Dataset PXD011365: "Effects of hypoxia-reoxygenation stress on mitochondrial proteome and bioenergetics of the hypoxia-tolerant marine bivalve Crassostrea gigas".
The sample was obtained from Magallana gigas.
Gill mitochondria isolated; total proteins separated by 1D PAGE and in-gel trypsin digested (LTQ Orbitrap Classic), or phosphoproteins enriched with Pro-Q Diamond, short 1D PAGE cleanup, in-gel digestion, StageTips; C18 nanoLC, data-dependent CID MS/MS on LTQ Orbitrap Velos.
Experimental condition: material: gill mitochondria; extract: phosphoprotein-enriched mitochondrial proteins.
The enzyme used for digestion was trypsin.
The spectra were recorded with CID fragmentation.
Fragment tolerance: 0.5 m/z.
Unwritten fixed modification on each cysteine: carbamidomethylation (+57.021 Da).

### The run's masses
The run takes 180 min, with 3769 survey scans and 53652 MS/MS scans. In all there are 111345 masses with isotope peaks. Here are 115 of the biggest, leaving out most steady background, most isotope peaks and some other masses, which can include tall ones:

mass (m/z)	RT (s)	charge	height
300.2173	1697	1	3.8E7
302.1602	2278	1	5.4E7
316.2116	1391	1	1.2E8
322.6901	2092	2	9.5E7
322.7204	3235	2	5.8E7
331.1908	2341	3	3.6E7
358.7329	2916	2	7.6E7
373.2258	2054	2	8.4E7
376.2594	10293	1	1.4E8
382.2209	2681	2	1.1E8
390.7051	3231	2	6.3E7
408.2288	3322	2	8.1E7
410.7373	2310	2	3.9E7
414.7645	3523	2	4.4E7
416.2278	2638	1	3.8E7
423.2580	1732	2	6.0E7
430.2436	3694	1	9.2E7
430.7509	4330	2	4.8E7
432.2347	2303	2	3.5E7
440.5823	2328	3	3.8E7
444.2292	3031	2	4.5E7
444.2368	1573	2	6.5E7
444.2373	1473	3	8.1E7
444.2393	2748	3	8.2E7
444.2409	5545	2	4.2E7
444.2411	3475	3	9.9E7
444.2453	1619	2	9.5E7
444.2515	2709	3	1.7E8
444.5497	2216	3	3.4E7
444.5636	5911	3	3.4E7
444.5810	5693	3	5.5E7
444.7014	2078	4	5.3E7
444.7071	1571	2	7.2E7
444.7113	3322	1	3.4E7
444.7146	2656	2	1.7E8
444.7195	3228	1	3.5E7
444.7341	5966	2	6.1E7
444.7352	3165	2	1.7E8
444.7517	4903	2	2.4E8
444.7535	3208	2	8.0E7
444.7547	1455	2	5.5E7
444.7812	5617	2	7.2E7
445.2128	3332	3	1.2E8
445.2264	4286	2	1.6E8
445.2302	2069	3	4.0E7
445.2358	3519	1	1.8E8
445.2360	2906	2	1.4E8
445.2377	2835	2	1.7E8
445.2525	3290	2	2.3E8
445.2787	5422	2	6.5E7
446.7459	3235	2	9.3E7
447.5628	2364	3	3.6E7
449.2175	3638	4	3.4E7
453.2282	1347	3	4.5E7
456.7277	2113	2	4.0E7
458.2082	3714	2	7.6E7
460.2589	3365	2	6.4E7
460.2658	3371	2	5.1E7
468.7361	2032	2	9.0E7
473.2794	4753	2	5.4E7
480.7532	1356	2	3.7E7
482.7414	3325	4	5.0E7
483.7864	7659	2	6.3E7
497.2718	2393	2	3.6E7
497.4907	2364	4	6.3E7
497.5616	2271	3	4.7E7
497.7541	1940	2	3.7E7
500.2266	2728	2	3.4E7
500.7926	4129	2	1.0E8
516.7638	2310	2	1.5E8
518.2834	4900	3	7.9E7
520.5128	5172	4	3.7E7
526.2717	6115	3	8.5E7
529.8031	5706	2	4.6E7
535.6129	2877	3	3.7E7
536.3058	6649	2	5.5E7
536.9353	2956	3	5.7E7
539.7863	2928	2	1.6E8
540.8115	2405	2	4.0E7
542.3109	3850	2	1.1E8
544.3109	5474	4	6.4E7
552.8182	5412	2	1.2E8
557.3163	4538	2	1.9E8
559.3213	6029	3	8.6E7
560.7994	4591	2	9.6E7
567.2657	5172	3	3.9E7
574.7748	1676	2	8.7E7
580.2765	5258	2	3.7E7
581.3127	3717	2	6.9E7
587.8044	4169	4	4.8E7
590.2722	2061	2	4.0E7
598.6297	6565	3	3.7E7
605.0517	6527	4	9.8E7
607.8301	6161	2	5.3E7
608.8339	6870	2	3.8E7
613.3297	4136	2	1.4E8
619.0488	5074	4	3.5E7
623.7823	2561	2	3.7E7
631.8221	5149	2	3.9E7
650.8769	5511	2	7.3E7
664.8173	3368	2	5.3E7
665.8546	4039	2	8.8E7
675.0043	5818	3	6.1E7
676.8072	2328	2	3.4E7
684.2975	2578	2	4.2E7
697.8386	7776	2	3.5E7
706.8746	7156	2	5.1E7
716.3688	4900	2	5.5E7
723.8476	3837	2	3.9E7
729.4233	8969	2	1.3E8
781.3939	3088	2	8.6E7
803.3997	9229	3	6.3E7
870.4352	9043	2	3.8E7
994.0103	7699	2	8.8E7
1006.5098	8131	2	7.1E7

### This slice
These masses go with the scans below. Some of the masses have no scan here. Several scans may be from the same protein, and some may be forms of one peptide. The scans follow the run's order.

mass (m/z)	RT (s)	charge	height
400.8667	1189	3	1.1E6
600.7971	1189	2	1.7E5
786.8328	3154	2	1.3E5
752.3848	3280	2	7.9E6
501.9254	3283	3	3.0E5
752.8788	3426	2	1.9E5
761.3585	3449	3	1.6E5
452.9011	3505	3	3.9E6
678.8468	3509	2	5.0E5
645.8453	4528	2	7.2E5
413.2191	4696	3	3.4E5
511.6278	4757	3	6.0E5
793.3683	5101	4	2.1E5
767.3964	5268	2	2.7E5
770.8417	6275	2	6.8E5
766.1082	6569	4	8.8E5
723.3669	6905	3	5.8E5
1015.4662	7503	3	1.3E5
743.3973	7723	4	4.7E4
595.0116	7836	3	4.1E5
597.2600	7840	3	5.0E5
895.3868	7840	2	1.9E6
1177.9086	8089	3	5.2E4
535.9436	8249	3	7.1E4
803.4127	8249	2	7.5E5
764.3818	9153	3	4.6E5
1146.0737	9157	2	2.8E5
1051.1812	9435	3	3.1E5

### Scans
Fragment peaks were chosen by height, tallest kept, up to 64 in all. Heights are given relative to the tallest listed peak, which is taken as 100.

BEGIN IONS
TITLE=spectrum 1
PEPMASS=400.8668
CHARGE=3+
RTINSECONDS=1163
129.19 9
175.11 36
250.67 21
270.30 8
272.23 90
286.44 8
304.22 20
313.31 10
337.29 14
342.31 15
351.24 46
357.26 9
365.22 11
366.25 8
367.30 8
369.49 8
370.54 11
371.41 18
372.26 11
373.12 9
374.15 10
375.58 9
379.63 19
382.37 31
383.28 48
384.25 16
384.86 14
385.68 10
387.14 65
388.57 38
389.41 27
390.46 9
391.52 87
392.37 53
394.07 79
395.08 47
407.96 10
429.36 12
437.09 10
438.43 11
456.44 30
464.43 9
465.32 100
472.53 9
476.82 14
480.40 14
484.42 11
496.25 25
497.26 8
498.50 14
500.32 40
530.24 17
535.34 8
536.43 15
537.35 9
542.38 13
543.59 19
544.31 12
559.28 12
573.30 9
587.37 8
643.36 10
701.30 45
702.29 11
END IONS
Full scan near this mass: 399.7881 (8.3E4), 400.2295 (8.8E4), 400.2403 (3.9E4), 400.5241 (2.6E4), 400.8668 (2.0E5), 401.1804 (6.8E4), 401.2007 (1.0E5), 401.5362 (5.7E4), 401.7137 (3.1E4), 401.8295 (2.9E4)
Assignment: ELEQKADDPR, 99%
Protein: Anoctamin (CGI_10007182, K1Q456, Magallana gigas)
Peak assignments:
y1	175.11
y2	272.23
y6++	351.24
y3	387.14
b7++	407.96
b8++	465.32
b4	500.32
y9++	536.43
y5	573.30
y6	701.30
y6 M+1	702.29

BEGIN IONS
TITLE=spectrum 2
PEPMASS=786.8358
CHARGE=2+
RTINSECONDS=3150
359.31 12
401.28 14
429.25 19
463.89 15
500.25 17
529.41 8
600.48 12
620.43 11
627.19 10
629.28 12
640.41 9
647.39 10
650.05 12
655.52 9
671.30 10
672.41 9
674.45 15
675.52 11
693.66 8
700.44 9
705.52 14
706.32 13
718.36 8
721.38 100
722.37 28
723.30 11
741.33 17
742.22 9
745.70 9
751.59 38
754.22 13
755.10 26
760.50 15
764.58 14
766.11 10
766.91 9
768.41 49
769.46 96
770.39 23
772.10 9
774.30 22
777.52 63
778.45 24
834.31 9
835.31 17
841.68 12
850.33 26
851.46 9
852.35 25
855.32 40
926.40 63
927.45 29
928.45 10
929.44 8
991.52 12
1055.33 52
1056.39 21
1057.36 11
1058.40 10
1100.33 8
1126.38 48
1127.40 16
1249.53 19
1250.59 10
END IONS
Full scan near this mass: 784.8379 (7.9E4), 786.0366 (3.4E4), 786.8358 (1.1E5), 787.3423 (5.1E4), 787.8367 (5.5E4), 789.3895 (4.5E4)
Assignment: EGFIAEANNM[+15.9949]M[+15.9949]EGK, 99%
Protein: Glucosidase 2 subunit beta (A0A8W8L0L3, Magallana gigas)
Peak assignments:
b4-H2O	429.25
y8++	463.89
b5-H2O	500.25
y11++	620.43
y5	627.19
b6-H2O	629.28
b6	647.39
b7	718.36
y6	741.33
y6 M+1	742.22
parent-H2O++	777.52
y7	855.32
y8	926.40
y8 M+1	927.45
y9	1055.33
y9 M+1	1056.39
y10	1126.38
y10 M+1	1127.40

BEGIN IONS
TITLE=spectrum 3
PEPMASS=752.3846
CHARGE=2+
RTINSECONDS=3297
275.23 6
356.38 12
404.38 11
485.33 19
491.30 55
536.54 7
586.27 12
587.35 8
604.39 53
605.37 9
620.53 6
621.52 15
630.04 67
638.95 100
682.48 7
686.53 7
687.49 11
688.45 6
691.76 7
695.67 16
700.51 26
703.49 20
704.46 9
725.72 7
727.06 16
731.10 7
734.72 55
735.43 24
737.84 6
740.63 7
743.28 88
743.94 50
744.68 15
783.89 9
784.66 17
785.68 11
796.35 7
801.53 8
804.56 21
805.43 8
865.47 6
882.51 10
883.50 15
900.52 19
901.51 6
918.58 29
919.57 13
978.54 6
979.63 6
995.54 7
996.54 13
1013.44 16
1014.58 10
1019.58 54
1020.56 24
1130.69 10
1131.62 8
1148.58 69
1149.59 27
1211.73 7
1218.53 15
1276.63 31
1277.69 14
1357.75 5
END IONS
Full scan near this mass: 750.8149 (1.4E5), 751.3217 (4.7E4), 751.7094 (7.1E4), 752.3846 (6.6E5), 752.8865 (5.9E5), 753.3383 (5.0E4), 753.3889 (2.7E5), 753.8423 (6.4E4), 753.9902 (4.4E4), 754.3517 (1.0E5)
Assignment: NLQETNTVLSEGAK, 99%
Protein: Ubiquinone biosynthesis protein (A0A8W8JCR9, Magallana gigas)
Peak assignments:
y3	275.23
b3	356.38
y4	404.38
b4	485.33
y5	491.30
b5	586.27
y6	604.39
y6 M+1	605.37
y12-H2O++	630.04
y12++	638.95
b6-H2O	682.48
y13++	695.67
b6	700.51
y7	703.49
y7 M+1	704.46
parent-H2O++	743.28
b7	801.53
y8	804.56
y8 M+1	805.43
b8-H2O	882.51
b8-NH3	883.50
b8	900.52
y9	918.58
y9 M+1	919.57
b9-H2O	995.54
b9-NH3	996.54
b9	1013.44
b9 M+1	1014.58
y10	1019.58
y10 M+1	1020.56
y11-H2O	1130.69
y11	1148.58
y11 M+1	1149.59
b11-H2O	1211.73
y12	1276.63
y12 M+1	1277.69
b13	1357.75

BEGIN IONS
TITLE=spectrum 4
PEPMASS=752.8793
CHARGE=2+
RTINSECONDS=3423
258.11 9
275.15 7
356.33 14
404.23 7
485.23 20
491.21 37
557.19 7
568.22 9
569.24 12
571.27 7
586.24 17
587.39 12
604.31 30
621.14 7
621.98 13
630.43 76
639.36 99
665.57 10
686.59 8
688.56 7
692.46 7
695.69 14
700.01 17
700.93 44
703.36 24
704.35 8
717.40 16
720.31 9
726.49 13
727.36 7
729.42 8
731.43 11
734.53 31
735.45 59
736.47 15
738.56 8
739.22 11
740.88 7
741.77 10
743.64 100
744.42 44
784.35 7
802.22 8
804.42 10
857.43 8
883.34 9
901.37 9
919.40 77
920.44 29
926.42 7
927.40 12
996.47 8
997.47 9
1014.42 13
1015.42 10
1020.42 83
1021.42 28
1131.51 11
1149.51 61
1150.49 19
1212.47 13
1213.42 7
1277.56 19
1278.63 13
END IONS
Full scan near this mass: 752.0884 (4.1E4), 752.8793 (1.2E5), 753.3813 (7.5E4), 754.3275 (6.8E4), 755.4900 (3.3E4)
Compared with scan 3, this peptide measures about 0.99 Da heavier. Recurring here: scan 3's b5, y3, y4, y5, y6, y7, y8 and y12++.
Assignment: NLQETN[+0.9840]TVLSEGAK, 99%
Protein: Ubiquinone biosynthesis protein (A0A8W8JCR9, Magallana gigas)
Peak assignments:
y3-NH3	258.11
y3	275.15
y4	404.23
b4	485.23
y5	491.21
b5-H2O	568.22
b5-NH3	569.24
b5	586.24
y6	604.31
y12-H2O++	630.43
y12++	639.36
y7	703.36
y7 M+1	704.35
parent-H2O++	743.64
b7-H2O	784.35
b7	802.22
y8	804.42
b8-H2O	883.34
b8	901.37
y9	919.40
y9 M+1	920.44
b9-H2O	996.47
b9-NH3	997.47
b9	1014.42
b9 M+1	1015.42
y10	1020.42
y10 M+1	1021.42
y11-H2O	1131.51
y11	1149.51
y11 M+1	1150.49
b11-H2O	1212.47
b11-H2O M+1	1213.42
y12	1277.56
y12 M+1	1278.63

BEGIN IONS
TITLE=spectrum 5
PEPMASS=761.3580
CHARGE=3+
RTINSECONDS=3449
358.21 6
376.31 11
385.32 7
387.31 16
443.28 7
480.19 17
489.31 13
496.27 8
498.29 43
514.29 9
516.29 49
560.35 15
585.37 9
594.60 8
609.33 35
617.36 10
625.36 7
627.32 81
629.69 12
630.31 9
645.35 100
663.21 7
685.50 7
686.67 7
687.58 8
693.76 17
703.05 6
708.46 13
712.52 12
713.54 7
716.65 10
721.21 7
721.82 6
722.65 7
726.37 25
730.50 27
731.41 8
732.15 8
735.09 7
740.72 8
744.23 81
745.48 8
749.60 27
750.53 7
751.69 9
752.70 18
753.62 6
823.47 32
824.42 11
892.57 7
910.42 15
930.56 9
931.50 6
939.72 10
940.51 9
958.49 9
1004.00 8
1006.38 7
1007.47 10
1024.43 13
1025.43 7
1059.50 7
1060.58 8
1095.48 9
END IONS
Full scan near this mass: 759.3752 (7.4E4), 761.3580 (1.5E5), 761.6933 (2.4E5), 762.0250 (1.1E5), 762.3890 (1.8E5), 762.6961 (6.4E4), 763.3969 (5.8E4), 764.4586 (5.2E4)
Assignment: SAVKPSDSWTQANSPTGYEEK, 99%
Protein: Uncharacterized protein (CGI_10006212, K1PVM7, Magallana gigas)
Peak assignments:
b11-H2O++	585.37
b11++	594.60
y5	625.36
b12++	629.69
b7	685.50
y6	726.37
b14++	730.50
y7	823.47
y7 M+1	824.42
y8	910.42
b18-H2O++ or a9	930.56
b18++	939.72
b9	958.49
y9-H2O	1006.38
y9-NH3	1007.47
y9	1024.43
y9 M+1	1025.43
b10	1059.50
y10	1095.48

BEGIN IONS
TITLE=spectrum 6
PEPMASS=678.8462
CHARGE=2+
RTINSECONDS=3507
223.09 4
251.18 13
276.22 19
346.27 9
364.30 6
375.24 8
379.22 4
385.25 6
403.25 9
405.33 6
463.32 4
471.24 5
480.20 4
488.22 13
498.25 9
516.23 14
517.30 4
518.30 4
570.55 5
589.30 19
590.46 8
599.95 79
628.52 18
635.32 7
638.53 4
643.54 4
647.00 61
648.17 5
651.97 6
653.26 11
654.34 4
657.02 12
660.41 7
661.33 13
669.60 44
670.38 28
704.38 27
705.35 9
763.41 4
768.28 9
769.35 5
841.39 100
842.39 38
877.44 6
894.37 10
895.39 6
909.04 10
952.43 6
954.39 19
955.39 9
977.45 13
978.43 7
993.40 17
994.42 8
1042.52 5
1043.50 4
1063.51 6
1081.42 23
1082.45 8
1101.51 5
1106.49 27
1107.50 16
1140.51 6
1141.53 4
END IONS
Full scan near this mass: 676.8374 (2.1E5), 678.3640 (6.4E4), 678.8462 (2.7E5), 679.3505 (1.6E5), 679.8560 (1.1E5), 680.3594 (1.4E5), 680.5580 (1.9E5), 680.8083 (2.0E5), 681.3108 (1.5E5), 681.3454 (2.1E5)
Assignment: TGPFIHDAIETR, 99%
Protein: Ubiquinone biosynthesis protein (A0A8W8JCR9, Magallana gigas)
Peak assignments:
y2	276.22
a4	375.24
b4-H2O	385.25
b4	403.25
y3	405.33
a5	488.22
b5-H2O	498.25
b5	516.23
b5 M+1	517.30
y4	518.30
y5	589.30
y5 M+1	590.46
y10++	599.95
y11++	628.52
b6-H2O	635.32
b6	653.26
b6 M+1	654.34
parent-H2O++	669.60
y6	704.38
y6 M+1	705.35
b7	768.28
b7 M+1	769.35
y7	841.39
y7 M+1	842.39
b9	952.43
y8	954.39
y8 M+1	955.39
b10-H2O	1063.51
b10	1081.42
b10 M+1	1082.45
y9	1101.51

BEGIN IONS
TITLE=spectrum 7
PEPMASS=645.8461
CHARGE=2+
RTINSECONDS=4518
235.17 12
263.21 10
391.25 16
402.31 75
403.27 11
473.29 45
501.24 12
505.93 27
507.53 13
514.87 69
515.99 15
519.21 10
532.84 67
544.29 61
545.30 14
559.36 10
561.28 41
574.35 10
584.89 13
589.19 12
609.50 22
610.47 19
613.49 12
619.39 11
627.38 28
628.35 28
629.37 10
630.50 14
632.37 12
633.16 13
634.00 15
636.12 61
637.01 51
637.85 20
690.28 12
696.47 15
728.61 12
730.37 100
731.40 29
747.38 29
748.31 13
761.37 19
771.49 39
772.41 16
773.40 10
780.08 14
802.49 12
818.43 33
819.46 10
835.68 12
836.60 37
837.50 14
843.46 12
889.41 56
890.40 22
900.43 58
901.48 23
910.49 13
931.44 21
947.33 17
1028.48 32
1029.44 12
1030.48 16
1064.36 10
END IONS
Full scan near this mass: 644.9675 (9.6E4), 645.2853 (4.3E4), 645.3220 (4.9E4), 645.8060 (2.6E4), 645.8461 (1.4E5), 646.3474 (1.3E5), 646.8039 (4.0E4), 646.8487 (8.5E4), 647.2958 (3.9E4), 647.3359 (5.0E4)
Assignment: YVQGLWAAPASK, 99%
Protein: Chromo domain-containing protein (A0A8W8N0M4, Magallana gigas)
Peak assignments:
a2	235.17
b2	263.21
b3	391.25
y4	402.31
y4 M+1	403.27
y5	473.29
y10++	514.87
y6	544.29
y6 M+1	545.30
b5	561.28
y7	730.37
y7 M+1	731.40
b6	747.38
b6 M+1	748.31
b7	818.43
b7 M+1	819.46
y8	843.46
b8	889.41
b8 M+1	890.40
y9	900.43
y9 M+1	901.48
y10	1028.48
y10 M+1	1029.44

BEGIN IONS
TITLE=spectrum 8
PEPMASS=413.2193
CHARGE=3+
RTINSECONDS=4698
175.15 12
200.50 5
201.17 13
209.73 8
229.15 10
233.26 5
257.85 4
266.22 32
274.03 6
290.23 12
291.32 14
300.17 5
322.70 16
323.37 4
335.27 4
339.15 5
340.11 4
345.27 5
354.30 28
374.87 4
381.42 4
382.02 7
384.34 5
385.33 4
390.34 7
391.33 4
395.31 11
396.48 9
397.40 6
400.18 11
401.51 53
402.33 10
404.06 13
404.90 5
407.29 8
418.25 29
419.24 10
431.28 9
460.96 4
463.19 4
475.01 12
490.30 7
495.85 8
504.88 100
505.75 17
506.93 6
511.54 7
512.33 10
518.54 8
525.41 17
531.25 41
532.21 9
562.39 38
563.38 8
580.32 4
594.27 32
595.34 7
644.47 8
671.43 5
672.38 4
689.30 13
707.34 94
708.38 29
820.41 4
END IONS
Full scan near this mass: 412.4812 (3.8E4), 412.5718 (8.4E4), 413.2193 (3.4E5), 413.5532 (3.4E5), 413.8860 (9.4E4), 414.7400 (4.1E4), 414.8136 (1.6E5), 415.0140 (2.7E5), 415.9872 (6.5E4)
Assignment: STEIYLIQDR, 99%
Protein: Ubiquinone biosynthesis protein (A0A8W8JCR9, Magallana gigas)
Peak assignments:
y1	175.15
y4++	266.22
y2	290.23
b3-H2O	300.17
y5++	322.70
b6++	354.30
y6-H2O++	395.31
y3-H2O	400.18
y3	418.25
y3 M+1	419.24
b4	431.28
y7++	460.96
b8++	475.01
y8++	525.41
y4	531.25
y4 M+1	532.21
b5	594.27
b5 M+1	595.34
y5	644.47
b6	707.34
b6 M+1	708.38
b7	820.41

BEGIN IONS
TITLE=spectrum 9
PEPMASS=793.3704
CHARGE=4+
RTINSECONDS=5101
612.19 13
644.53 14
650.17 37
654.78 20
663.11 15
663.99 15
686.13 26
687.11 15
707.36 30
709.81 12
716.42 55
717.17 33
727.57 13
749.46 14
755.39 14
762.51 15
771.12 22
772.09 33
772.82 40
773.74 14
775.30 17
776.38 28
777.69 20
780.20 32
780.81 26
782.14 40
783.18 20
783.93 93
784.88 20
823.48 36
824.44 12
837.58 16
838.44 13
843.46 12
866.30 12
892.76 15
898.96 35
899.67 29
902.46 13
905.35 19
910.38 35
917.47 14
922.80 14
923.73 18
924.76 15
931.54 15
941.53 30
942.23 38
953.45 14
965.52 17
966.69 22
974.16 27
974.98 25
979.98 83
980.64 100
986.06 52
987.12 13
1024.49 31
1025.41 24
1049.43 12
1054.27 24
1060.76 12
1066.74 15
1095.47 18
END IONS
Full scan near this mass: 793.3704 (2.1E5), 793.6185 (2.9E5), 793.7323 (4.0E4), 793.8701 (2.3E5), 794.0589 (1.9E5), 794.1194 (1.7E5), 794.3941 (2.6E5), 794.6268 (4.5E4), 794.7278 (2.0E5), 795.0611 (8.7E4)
Assignment: SQNGAPAVYSAVKPSDSWTQANSPTGYEEK with an M+1 precursor, 25%; or SQN[+0.9840]GAPAVYSAVKPSDSWTQANSPTGYEEK, 25%; or SQNGAPAVYSAVKPSDSWTQ[+0.9840]ANSPTGYEEK, 5%
Protein: Uncharacterized protein (CGI_10006212, K1PVM7, Magallana gigas), if the peptide is right
Peak assignments (top candidate):
y7	823.48
y7 M+1	824.44
y8	910.38
b18++	923.73
b19++	974.16
y9	1024.49
y9 M+1	1025.41
y10	1095.47

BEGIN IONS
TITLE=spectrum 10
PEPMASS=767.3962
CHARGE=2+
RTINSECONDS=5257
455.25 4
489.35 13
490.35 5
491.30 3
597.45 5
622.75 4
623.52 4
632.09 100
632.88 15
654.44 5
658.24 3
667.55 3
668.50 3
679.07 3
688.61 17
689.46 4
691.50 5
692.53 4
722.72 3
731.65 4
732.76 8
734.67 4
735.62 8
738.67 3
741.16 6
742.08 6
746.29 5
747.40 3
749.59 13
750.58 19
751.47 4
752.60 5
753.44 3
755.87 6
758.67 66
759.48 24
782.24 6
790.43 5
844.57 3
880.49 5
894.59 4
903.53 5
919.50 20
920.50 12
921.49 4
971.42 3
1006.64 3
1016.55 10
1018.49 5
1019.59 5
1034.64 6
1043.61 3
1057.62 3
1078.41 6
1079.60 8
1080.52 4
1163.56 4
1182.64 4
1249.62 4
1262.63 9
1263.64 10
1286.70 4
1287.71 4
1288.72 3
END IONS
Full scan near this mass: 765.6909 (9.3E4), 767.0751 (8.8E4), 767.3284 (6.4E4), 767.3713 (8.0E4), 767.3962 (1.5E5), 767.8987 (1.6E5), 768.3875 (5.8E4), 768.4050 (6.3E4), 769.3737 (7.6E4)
Assignment: ASLPFVHQYGWTK, 99%
Protein: Ubiquinone biosynthesis protein (A0A8W8JCR9, Magallana gigas)
Peak assignments:
b6-H2O	597.45
y10++	632.09
y5	654.44
y11++	688.61
b7	752.60
b7 M+1	753.44
parent-H2O++	758.67
b8	880.49
y7	919.50
y7 M+1	920.50
y8	1018.49
b9	1043.61
y10	1262.63
b11	1286.70
b11 M+1	1287.71

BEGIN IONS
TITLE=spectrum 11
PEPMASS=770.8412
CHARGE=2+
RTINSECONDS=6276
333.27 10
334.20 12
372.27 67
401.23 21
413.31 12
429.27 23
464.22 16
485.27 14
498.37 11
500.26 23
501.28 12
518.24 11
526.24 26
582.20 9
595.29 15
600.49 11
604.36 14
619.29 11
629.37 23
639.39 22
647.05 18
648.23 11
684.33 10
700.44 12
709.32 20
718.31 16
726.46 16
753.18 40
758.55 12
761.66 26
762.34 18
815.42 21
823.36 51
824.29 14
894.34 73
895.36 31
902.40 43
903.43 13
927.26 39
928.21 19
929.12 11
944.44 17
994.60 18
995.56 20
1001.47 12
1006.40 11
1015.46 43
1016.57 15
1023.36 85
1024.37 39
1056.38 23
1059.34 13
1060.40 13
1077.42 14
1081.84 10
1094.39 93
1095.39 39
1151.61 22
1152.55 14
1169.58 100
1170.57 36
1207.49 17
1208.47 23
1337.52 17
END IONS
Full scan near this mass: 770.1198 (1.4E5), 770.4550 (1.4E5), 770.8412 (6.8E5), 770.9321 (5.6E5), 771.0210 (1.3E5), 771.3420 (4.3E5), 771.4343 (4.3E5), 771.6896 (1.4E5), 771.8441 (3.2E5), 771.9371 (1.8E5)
Against scan 2, this peptide measures about 31.99 Da lighter. The peaks in common include that scan's b7. Moved by the same mass: that scan's y5 to 595.29, y6 to 709.32, y7 to 823.36, y8 to 894.34, y9 to 1023.36.
Assignment: EGFIAEANNMMEGK, 99%
Protein: Glucosidase 2 subunit beta (A0A8W8L0L3, Magallana gigas)
Peak assignments:
y3	333.27
b3	334.20
b4-H2O	429.27
y4	464.22
b5-H2O	500.26
b5	518.24
y5	595.29
y11++	604.36
a6	619.29
y6	709.32
b7	718.31
parent-H2O++	761.66
b8-NH3	815.42
y7	823.36
y7 M+1	824.29
y8	894.34
y8 M+1	895.36
y9-NH3	1006.40
y9	1023.36
y9 M+1	1024.37
b10-H2O	1059.34
b10	1077.42
y10	1094.39
y10 M+1	1095.39
y11	1207.49
b11	1208.47
b12	1337.52

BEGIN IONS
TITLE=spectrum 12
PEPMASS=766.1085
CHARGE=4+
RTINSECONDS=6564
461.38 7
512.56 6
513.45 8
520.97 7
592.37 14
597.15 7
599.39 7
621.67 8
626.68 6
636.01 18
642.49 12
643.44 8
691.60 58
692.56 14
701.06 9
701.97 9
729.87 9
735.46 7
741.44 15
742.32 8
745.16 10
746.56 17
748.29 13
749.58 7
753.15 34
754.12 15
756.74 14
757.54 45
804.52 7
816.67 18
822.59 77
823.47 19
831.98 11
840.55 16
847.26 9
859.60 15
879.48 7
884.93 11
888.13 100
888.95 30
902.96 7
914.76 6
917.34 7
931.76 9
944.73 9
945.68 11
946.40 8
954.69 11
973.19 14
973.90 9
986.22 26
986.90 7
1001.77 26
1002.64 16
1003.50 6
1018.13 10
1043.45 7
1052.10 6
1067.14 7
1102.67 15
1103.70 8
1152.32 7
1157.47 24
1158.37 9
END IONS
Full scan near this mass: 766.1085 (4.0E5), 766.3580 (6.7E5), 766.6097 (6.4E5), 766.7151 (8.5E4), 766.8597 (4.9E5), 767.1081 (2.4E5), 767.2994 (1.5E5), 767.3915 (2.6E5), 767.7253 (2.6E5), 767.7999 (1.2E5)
Assignment: QPMEEDKTTGGIMDFPEDEAVVHLSASK, 99%
Protein: Uncharacterized protein (CGI_10006212, K1PVM7, Magallana gigas)
Peak assignments:
y10++	520.97
y6	642.49
y13++	691.60
y20+++	701.97
y7	741.44
y7 M+1	742.32
y23+++	816.67
y15++	822.59
b15-H2O++	831.98
y8	840.55
y16++	888.13
y17++	944.73
y18++	973.19
y19++	1001.77
y20++	1052.10
b19-H2O++	1067.14
y21++ or b20-H2O++	1102.67

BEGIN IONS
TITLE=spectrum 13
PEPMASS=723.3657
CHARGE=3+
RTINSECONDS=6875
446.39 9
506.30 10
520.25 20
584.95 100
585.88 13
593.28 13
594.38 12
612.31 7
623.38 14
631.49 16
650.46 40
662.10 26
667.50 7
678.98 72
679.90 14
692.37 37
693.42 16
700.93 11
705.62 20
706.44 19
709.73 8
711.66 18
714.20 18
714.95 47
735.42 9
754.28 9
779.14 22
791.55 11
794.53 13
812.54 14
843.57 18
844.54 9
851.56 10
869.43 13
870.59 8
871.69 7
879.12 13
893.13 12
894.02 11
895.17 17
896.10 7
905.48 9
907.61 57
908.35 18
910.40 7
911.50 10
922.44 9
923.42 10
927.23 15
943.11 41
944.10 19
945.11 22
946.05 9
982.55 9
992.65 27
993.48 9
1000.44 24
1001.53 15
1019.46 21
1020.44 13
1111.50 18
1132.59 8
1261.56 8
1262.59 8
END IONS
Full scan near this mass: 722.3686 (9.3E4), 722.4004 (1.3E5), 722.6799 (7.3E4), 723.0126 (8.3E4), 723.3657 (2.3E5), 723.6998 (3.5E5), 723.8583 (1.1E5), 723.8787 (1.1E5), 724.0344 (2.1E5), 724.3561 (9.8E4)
Assignment: AIVAGAESLGMPPMVHGMFPR, 99%
Protein: a variant or close relative of Ubiquinone biosynthesis protein (A0A8W8JCR9, Magallana gigas)
Peak assignments:
y10++	584.95
b7	612.31
y11++	650.46
y12++	678.98
y13++	735.42
y14++	779.14
b9-H2O	794.53
b9	812.54
y7 or y15++	843.57
b10	869.43
b10 M+1	870.59
y16++	879.12
y17++	907.61
y18++	943.11
y19++	992.65
b11	1000.44
b11 M+1	1001.53

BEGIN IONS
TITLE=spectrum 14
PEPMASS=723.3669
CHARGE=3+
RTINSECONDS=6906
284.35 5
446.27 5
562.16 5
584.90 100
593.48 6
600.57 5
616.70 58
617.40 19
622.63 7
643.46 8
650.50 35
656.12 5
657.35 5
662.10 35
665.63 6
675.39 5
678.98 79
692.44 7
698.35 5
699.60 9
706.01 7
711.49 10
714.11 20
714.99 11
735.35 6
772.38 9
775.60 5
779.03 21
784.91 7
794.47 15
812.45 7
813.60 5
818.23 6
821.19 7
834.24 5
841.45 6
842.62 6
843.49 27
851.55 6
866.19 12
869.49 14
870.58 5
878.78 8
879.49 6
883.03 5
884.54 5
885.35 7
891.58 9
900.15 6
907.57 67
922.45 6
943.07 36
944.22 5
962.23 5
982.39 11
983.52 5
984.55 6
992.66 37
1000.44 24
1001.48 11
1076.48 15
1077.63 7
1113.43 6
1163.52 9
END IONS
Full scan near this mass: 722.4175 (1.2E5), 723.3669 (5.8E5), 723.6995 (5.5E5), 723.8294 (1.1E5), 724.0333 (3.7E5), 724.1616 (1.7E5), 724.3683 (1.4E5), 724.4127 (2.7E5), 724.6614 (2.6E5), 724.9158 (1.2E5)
Same precursor as scan 13. Recurring here: scan 13's y11++, y12++, y13++, y14++, y16++, y17++, y18++ and y19++.
Assignment: AIVAGAESLGMPPMVHGMFPR, 99%
Protein: a variant or close relative of Ubiquinone biosynthesis protein (A0A8W8JCR9, Magallana gigas)
Peak assignments:
b3	284.35
y10++	584.90
y11++	650.50
y19+++	662.10
y12++	678.98
y13++	735.35
b16-H2O++	772.38
y14++	779.03
b9-H2O	794.47
b9	812.45
b9 M+1	813.60
y7	843.49
b10	869.49
b10 M+1	870.58
y16++	878.78
y17++	907.57
y18++	943.07
y19++	992.66
b11	1000.44
b11 M+1	1001.48

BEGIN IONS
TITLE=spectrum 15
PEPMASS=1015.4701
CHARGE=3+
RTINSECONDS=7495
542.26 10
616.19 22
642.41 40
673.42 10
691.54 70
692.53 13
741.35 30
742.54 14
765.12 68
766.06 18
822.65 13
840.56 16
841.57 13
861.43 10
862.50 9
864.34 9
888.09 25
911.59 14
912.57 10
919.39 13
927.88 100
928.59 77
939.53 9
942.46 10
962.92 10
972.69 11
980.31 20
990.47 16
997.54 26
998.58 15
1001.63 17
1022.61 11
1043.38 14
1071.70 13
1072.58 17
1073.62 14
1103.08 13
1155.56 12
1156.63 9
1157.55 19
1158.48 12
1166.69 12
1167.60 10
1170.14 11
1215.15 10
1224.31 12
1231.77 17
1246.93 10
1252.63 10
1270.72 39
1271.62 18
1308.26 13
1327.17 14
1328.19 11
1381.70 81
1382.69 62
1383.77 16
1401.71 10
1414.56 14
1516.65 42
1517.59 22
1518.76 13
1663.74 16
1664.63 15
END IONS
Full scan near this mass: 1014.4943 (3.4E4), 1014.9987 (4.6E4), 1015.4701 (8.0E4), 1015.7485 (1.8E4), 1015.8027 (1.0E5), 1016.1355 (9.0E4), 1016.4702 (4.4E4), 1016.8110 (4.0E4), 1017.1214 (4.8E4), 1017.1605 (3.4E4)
Compared with scan 12, the neutral mass is about 17.02 Da lighter. Shared peaks include scan 12's y6, y7, y8, y13++, y15++, y16++ and y19++.
Assignment: [-17.0265]-QPMEEDKTTGGIMDFPEDEAVVHLSASK, 99%
Protein: Uncharacterized protein (CGI_10006212, K1PVM7, Magallana gigas)
Peak assignments:
y6	642.41
y13++	691.54
y7	741.35
y7 M+1	742.54
y14++	765.12
y15++	822.65
y8	840.56
y16++	888.09
y9	911.59
y9 M+1	912.57
b8	942.46
y19++	1001.63
y10-H2O	1022.61
b9	1043.38
y11	1155.56
y11 M+1	1156.63
b11	1157.55
b11 M+1	1158.48
y22++	1166.69
y23++	1224.31
b12-H2O	1252.63
b23++	1270.72
b24++	1327.17
y13	1381.70
y13 M+1	1382.69
b13	1401.71
b14	1516.65
b14 M+1	1517.59
b15	1663.74
b15 M+1	1664.63

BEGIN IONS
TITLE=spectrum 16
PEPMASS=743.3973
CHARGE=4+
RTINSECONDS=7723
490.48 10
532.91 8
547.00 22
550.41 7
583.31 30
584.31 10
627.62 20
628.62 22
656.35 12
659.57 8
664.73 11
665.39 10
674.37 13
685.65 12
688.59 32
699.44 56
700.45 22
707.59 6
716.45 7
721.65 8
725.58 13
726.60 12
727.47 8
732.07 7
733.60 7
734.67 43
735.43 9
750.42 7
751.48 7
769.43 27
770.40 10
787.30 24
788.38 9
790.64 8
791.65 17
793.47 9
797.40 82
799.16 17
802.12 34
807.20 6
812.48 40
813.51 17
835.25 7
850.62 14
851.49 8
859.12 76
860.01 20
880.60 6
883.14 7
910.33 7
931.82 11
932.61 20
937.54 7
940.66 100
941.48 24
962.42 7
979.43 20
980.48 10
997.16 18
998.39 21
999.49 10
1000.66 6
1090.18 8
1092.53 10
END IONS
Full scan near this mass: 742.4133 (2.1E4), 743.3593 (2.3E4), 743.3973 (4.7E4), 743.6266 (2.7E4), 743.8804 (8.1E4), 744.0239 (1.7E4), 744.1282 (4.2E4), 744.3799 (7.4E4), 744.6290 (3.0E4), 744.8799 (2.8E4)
Assignment: no reliable match

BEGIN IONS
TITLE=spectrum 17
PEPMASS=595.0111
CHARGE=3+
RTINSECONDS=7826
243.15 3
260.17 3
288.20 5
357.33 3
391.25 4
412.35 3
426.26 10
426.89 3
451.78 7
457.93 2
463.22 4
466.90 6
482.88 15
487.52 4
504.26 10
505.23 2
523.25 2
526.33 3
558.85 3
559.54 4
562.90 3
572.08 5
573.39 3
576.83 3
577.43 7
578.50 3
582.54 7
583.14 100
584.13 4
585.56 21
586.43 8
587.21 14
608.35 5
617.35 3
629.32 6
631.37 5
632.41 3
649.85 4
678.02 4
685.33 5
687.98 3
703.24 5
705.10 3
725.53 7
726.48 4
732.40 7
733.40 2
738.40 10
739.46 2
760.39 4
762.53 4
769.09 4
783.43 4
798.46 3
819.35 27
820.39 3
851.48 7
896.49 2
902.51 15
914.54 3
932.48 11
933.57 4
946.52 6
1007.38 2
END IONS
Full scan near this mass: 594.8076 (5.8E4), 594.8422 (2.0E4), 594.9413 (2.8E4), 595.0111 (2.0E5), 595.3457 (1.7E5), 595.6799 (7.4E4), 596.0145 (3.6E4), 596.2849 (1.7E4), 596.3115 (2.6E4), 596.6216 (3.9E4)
Assignment: DIKPGNLLLSTEEILK, 90%
Protein: Serine/threonine-protein kinase STK11 (CGI_10026814, K1QTW2, Magallana gigas)
Peak assignments:
y2	260.17
b3	357.33
b8++ or a4	426.26
b9++	482.88
y9++	523.25
b10++	526.33
b11++	576.83
y5	631.37
y6	732.40
y6 M+1	733.40
b7	738.40
b7 M+1	739.46
b14++	762.53
y7	819.35
y7 M+1	820.39
b8	851.48
y8	932.48
y8 M+1	933.57
b9-H2O	946.52

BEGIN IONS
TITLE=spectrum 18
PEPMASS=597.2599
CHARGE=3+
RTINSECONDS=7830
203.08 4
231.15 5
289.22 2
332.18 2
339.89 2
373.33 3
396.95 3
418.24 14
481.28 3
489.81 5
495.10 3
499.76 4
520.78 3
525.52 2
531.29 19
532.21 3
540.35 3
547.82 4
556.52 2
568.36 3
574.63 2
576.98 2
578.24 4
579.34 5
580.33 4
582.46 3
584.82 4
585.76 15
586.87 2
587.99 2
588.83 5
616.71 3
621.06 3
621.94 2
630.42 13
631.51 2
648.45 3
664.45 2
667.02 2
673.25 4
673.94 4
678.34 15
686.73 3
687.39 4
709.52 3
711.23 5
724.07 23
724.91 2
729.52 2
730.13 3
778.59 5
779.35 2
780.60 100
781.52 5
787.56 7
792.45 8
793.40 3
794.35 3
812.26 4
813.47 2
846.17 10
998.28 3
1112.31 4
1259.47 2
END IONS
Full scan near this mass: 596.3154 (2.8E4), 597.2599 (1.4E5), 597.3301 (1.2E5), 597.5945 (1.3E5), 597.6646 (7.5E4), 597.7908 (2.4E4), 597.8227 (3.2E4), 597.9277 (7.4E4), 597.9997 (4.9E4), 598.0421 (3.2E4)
Assignment: SEDYTDTWNFLENR, 99%
Protein: Ubiquinone biosynthesis protein (A0A8W8JCR9, Magallana gigas)
Peak assignments:
y2	289.22
b3	332.18
y3	418.24
y7++	489.81
b4	495.10
b8++	499.76
y4	531.29
y4 M+1	532.21
y8++	540.35
b5-H2O	578.24
b10++	630.42
y10++	648.45
y5	678.34
b11++	686.73
b6	711.23
y12++	787.56
y6	792.45
y6 M+1	793.40
b7	812.26
b8	998.28
b9	1112.31
b10	1259.47

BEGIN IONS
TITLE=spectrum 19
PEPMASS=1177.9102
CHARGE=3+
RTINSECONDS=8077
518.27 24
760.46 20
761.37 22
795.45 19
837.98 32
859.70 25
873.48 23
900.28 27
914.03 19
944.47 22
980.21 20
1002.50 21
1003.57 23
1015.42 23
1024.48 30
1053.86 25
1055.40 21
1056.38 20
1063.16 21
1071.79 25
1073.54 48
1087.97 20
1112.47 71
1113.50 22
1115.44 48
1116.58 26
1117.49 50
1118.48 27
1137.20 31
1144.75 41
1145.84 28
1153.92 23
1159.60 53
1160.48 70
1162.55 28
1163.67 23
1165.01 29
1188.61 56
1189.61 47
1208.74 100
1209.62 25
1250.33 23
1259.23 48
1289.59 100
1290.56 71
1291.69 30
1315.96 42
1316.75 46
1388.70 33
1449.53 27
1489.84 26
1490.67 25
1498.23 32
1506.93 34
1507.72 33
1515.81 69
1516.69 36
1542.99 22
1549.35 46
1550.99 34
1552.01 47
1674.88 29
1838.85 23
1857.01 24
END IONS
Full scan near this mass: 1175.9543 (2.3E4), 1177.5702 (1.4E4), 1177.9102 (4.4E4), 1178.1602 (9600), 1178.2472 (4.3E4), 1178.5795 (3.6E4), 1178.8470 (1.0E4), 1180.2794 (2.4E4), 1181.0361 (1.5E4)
Assignment: TSQIANGGGINTGPSQSN[+0.9840]GIGQTVTADEIELTLER with an M+2 precursor, 80%
Protein: Uncharacterized protein (CGI_10006212, K1PVM7, Magallana gigas), if the peptide is right
Peak assignments:
y4	518.27
y6	760.46
y15++	837.98
y7	873.48
y17-H2O++	914.03
y8	1002.50
y19++	1024.48
b23++	1071.79
y20++	1087.97
y9	1117.49
y9 M+1	1118.48
b25-H2O++	1162.55
y10	1188.61
y10 M+1	1189.61
y23++	1208.74
y24++	1259.23
y11	1289.59
y11 M+1	1290.56
y25++	1315.96
y12	1388.70
y13	1489.84
y13 M+1	1490.67
b31++	1506.93
y31++	1550.99
y15	1674.88

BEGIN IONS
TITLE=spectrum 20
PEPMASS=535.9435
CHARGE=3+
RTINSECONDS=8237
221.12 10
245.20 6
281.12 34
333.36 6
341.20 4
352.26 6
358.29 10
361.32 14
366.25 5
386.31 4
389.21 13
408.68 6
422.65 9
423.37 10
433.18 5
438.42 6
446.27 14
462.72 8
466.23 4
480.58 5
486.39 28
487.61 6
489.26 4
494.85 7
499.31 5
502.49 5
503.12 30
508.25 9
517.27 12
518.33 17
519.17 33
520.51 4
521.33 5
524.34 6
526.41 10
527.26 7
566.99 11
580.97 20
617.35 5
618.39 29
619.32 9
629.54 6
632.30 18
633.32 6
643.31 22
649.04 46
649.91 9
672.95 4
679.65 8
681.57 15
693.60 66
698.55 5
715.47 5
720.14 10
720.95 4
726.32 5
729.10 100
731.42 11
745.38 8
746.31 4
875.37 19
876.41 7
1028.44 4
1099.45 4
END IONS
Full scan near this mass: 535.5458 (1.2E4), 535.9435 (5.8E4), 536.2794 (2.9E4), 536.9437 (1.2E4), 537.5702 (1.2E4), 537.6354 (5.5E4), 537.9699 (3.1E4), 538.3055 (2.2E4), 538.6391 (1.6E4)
Assignment: MIIPYIDKWPQAM, 99%
Protein: Ubiquinone biosynthesis protein (A0A8W8JCR9, Magallana gigas)
Peak assignments:
y2	221.12
b2	245.20
b3	358.29
b6++	366.25
y7++	438.42
y4	446.27
y8++	494.85
b9++	580.97
b5	618.39
b5 M+1	619.32
b10++	629.54
y5	632.30
y5 M+1	633.32
y11++	681.57
b11++	693.60
b12-H2O++	720.14
b12++	729.10
b6	731.42
y7	875.37
y7 M+1	876.41

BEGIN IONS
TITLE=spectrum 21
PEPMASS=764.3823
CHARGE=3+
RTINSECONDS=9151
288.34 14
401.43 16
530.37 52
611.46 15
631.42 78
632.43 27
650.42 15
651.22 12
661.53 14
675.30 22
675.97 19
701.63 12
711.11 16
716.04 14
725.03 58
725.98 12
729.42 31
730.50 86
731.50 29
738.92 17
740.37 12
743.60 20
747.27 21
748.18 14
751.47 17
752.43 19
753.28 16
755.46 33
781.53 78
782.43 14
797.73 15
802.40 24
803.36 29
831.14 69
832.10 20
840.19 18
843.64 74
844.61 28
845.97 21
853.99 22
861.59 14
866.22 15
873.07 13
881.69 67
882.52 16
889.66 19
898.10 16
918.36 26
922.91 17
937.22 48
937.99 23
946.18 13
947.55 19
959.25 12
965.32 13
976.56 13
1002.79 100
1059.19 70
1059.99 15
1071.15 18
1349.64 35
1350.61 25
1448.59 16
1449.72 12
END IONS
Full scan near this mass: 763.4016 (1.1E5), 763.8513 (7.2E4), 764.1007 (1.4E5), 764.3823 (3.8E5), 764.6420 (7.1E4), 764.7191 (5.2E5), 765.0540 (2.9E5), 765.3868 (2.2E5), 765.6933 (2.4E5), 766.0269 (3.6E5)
Assignment: TGQINFGEEEDEVIVTEILR, 99%
Protein: Uncharacterized protein (CGI_10006212, K1PVM7, Magallana gigas)
Peak assignments:
y2	288.34
y3	401.43
y4	530.37
y5	631.42
y5 M+1	632.43
b12++	675.30
b13-H2O++	716.04
b13++	725.03
y6	730.50
y6 M+1	731.50
b14++	781.53
b15++	831.14
y7	843.64
y7 M+1	844.61
b16++	881.69
y15++	889.66
b17-H2O++	937.22
b17++	946.18
b9	976.56
b18++	1002.79
b19++	1059.19
b12	1349.64
b12 M+1	1350.61
b13	1448.59
b13 M+1	1449.72

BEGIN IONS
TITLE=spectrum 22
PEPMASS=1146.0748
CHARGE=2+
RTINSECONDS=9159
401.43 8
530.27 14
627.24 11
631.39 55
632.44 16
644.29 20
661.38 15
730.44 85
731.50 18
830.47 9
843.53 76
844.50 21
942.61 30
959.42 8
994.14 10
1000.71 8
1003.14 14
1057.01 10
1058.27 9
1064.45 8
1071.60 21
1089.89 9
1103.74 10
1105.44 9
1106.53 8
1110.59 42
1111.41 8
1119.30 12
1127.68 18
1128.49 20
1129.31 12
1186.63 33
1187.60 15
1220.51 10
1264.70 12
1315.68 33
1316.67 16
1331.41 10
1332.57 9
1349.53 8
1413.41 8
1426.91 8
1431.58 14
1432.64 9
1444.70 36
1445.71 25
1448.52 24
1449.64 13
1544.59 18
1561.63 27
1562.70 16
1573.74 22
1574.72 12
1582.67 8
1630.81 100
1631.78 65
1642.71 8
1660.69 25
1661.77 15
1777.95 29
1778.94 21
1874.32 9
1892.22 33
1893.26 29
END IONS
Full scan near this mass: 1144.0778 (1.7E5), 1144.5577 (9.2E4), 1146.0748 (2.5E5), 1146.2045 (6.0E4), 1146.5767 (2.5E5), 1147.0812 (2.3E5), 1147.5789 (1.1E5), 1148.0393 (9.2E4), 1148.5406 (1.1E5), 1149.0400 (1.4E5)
The same neutral mass as scan 21, in a different charge state and at about the same time. Shared peaks include scan 21's b12, b13, y3, y4, y5, y6 and y7.
Assignment: TGQINFGEEEDEVIVTEILR, 99%
Protein: Uncharacterized protein (CGI_10006212, K1PVM7, Magallana gigas)
Peak assignments:
y3	401.43
y4	530.27
y5	631.39
y5 M+1	632.44
b6-NH3	644.29
b6	661.38
y6	730.44
y6 M+1	731.50
b8-NH3	830.47
y7	843.53
y7 M+1	844.50
y8	942.61
b9-NH3	959.42
y17-H2O++	994.14
y17++	1003.14
y9	1071.60
b10	1105.44
b10 M+1	1106.53
y10	1186.63
y10 M+1	1187.60
b11	1220.51
y11	1315.68
y11 M+1	1316.67
b12-H2O	1331.41
b12-H2O M+1	1332.57
b12	1349.53
b13-NH3	1431.58
b13-NH3 M+1	1432.64
y12	1444.70
y12 M+1	1445.71
b13	1448.52
b13 M+1	1449.64
b14-NH3	1544.59
b14	1561.63
b14 M+1	1562.70
y13	1573.74
y13 M+1	1574.72
y14	1630.81
y14 M+1	1631.78
b15-H2O	1642.71
b15	1660.69
b15 M+1	1661.77
y15	1777.95
y15 M+1	1778.94

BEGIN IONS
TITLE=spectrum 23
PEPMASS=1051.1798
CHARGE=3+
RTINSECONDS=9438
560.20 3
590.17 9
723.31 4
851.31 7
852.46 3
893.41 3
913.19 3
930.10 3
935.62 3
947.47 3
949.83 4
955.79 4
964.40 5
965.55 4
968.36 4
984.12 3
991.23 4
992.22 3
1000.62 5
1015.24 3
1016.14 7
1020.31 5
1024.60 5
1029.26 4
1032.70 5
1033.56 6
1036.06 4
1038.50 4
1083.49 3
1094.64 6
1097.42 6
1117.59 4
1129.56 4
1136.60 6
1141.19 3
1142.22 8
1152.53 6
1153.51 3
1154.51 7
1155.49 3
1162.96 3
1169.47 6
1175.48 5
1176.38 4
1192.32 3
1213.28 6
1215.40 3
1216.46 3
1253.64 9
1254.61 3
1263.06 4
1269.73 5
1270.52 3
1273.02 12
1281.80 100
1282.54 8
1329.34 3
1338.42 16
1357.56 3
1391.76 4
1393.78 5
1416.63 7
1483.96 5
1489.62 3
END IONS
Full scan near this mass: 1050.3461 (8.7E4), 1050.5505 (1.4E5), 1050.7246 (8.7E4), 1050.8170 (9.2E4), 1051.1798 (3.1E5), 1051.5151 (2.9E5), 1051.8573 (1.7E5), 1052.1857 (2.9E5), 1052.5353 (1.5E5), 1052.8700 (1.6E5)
Assignment: GQYQIPDGVEDNLKDLLTGMLQYEAANR, 99%
Protein: Serine/threonine-protein kinase STK11 (CGI_10026814, K1QTW2, Magallana gigas)
Peak assignments:
y5	560.20
b5	590.17
y6	723.31
y7	851.31
y7 M+1	852.46
b16++	893.41
y8	964.40
y8 M+1	965.55
b18++	1000.62
b20++	1094.64
y10	1152.53
y10 M+1	1153.51
y11	1253.64
y11 M+1	1254.61
y23-NH3++ or y23-H2O++	1273.02
y23++	1281.80
y24++	1338.42

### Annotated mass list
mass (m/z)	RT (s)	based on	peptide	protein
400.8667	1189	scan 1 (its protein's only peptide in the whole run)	ELEQKADDPR	Anoctamin (K1Q456) (rests on one peptide)
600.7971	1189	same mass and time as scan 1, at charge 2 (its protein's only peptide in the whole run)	ELEQKADDPR	Anoctamin (K1Q456) (rests on one peptide)
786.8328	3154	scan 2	EGFIAEANNM[+15.9949]M[+15.9949]EGK	Glucosidase 2 subunit beta (A0A8W8L0L3)
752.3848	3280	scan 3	NLQETNTVLSEGAK	Ubiquinone biosynthesis protein (A0A8W8JCR9)
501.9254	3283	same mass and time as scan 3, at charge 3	NLQETNTVLSEGAK	Ubiquinone biosynthesis protein (A0A8W8JCR9)
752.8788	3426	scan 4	NLQETN[+0.9840]TVLSEGAK	Ubiquinone biosynthesis protein (A0A8W8JCR9)
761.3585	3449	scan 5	SAVKPSDSWTQANSPTGYEEK	Uncharacterized protein (K1PVM7)
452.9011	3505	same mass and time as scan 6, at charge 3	TGPFIHDAIETR	Ubiquinone biosynthesis protein (A0A8W8JCR9)
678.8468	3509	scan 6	TGPFIHDAIETR	Ubiquinone biosynthesis protein (A0A8W8JCR9)
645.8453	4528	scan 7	YVQGLWAAPASK	Chromo domain-containing protein (A0A8W8N0M4)
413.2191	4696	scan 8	STEIYLIQDR	Ubiquinone biosynthesis protein (A0A8W8JCR9)
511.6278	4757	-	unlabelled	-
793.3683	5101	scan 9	SQNGAPAVYSAVKPSDSWTQANSPTGYEEK with an M+1 precursor (only a guess)	Uncharacterized protein (K1PVM7), if the peptide is right
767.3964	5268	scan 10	ASLPFVHQYGWTK	Ubiquinone biosynthesis protein (A0A8W8JCR9)
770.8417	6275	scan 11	EGFIAEANNMMEGK	Glucosidase 2 subunit beta (A0A8W8L0L3)
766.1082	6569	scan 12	QPMEEDKTTGGIMDFPEDEAVVHLSASK	Uncharacterized protein (K1PVM7)
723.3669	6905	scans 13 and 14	AIVAGAESLGMPPMVHGMFPR	a variant or close relative of Ubiquinone biosynthesis protein (A0A8W8JCR9)
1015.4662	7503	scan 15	[-17.0265]-QPMEEDKTTGGIMDFPEDEAVVHLSASK	Uncharacterized protein (K1PVM7)
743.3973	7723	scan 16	unlabelled	-
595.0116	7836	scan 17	DIKPGNLLLSTEEILK	Serine/threonine-protein kinase STK11 (K1QTW2)
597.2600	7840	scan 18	SEDYTDTWNFLENR	Ubiquinone biosynthesis protein (A0A8W8JCR9)
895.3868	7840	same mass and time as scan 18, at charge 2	SEDYTDTWNFLENR	Ubiquinone biosynthesis protein (A0A8W8JCR9)
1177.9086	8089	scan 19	TSQIANGGGINTGPSQSN[+0.9840]GIGQTVTADEIELTLER with an M+2 precursor (uncertain)	Uncharacterized protein (K1PVM7), if the peptide is right
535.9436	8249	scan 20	MIIPYIDKWPQAM	Ubiquinone biosynthesis protein (A0A8W8JCR9)
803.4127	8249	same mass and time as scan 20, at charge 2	MIIPYIDKWPQAM	Ubiquinone biosynthesis protein (A0A8W8JCR9)
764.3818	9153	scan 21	TGQINFGEEEDEVIVTEILR	Uncharacterized protein (K1PVM7)
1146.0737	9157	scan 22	TGQINFGEEEDEVIVTEILR	Uncharacterized protein (K1PVM7)
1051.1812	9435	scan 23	GQYQIPDGVEDNLKDLLTGMLQYEAANR	Serine/threonine-protein kinase STK11 (K1QTW2)

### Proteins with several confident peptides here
- Scans 3, 4, 6, 8, 10, 13, 14, 18 and 20: 7 peptides of Ubiquinone biosynthesis protein (A0A8W8JCR9, Magallana gigas) or of its close relatives.
- Scans 5, 12, 15, 21 and 22: 3 peptides of Uncharacterized protein (CGI_10006212, K1PVM7, Magallana gigas). These scans cover residues 124-164 and 200-227 of its 238 residues. Scans 9 and 19 may belong here too.
- Scans 17 and 23: 2 peptides of Serine/threonine-protein kinase STK11 (CGI_10026814, K1QTW2, Magallana gigas). These scans cover residues 188-203 and 282-309 of its 421 residues.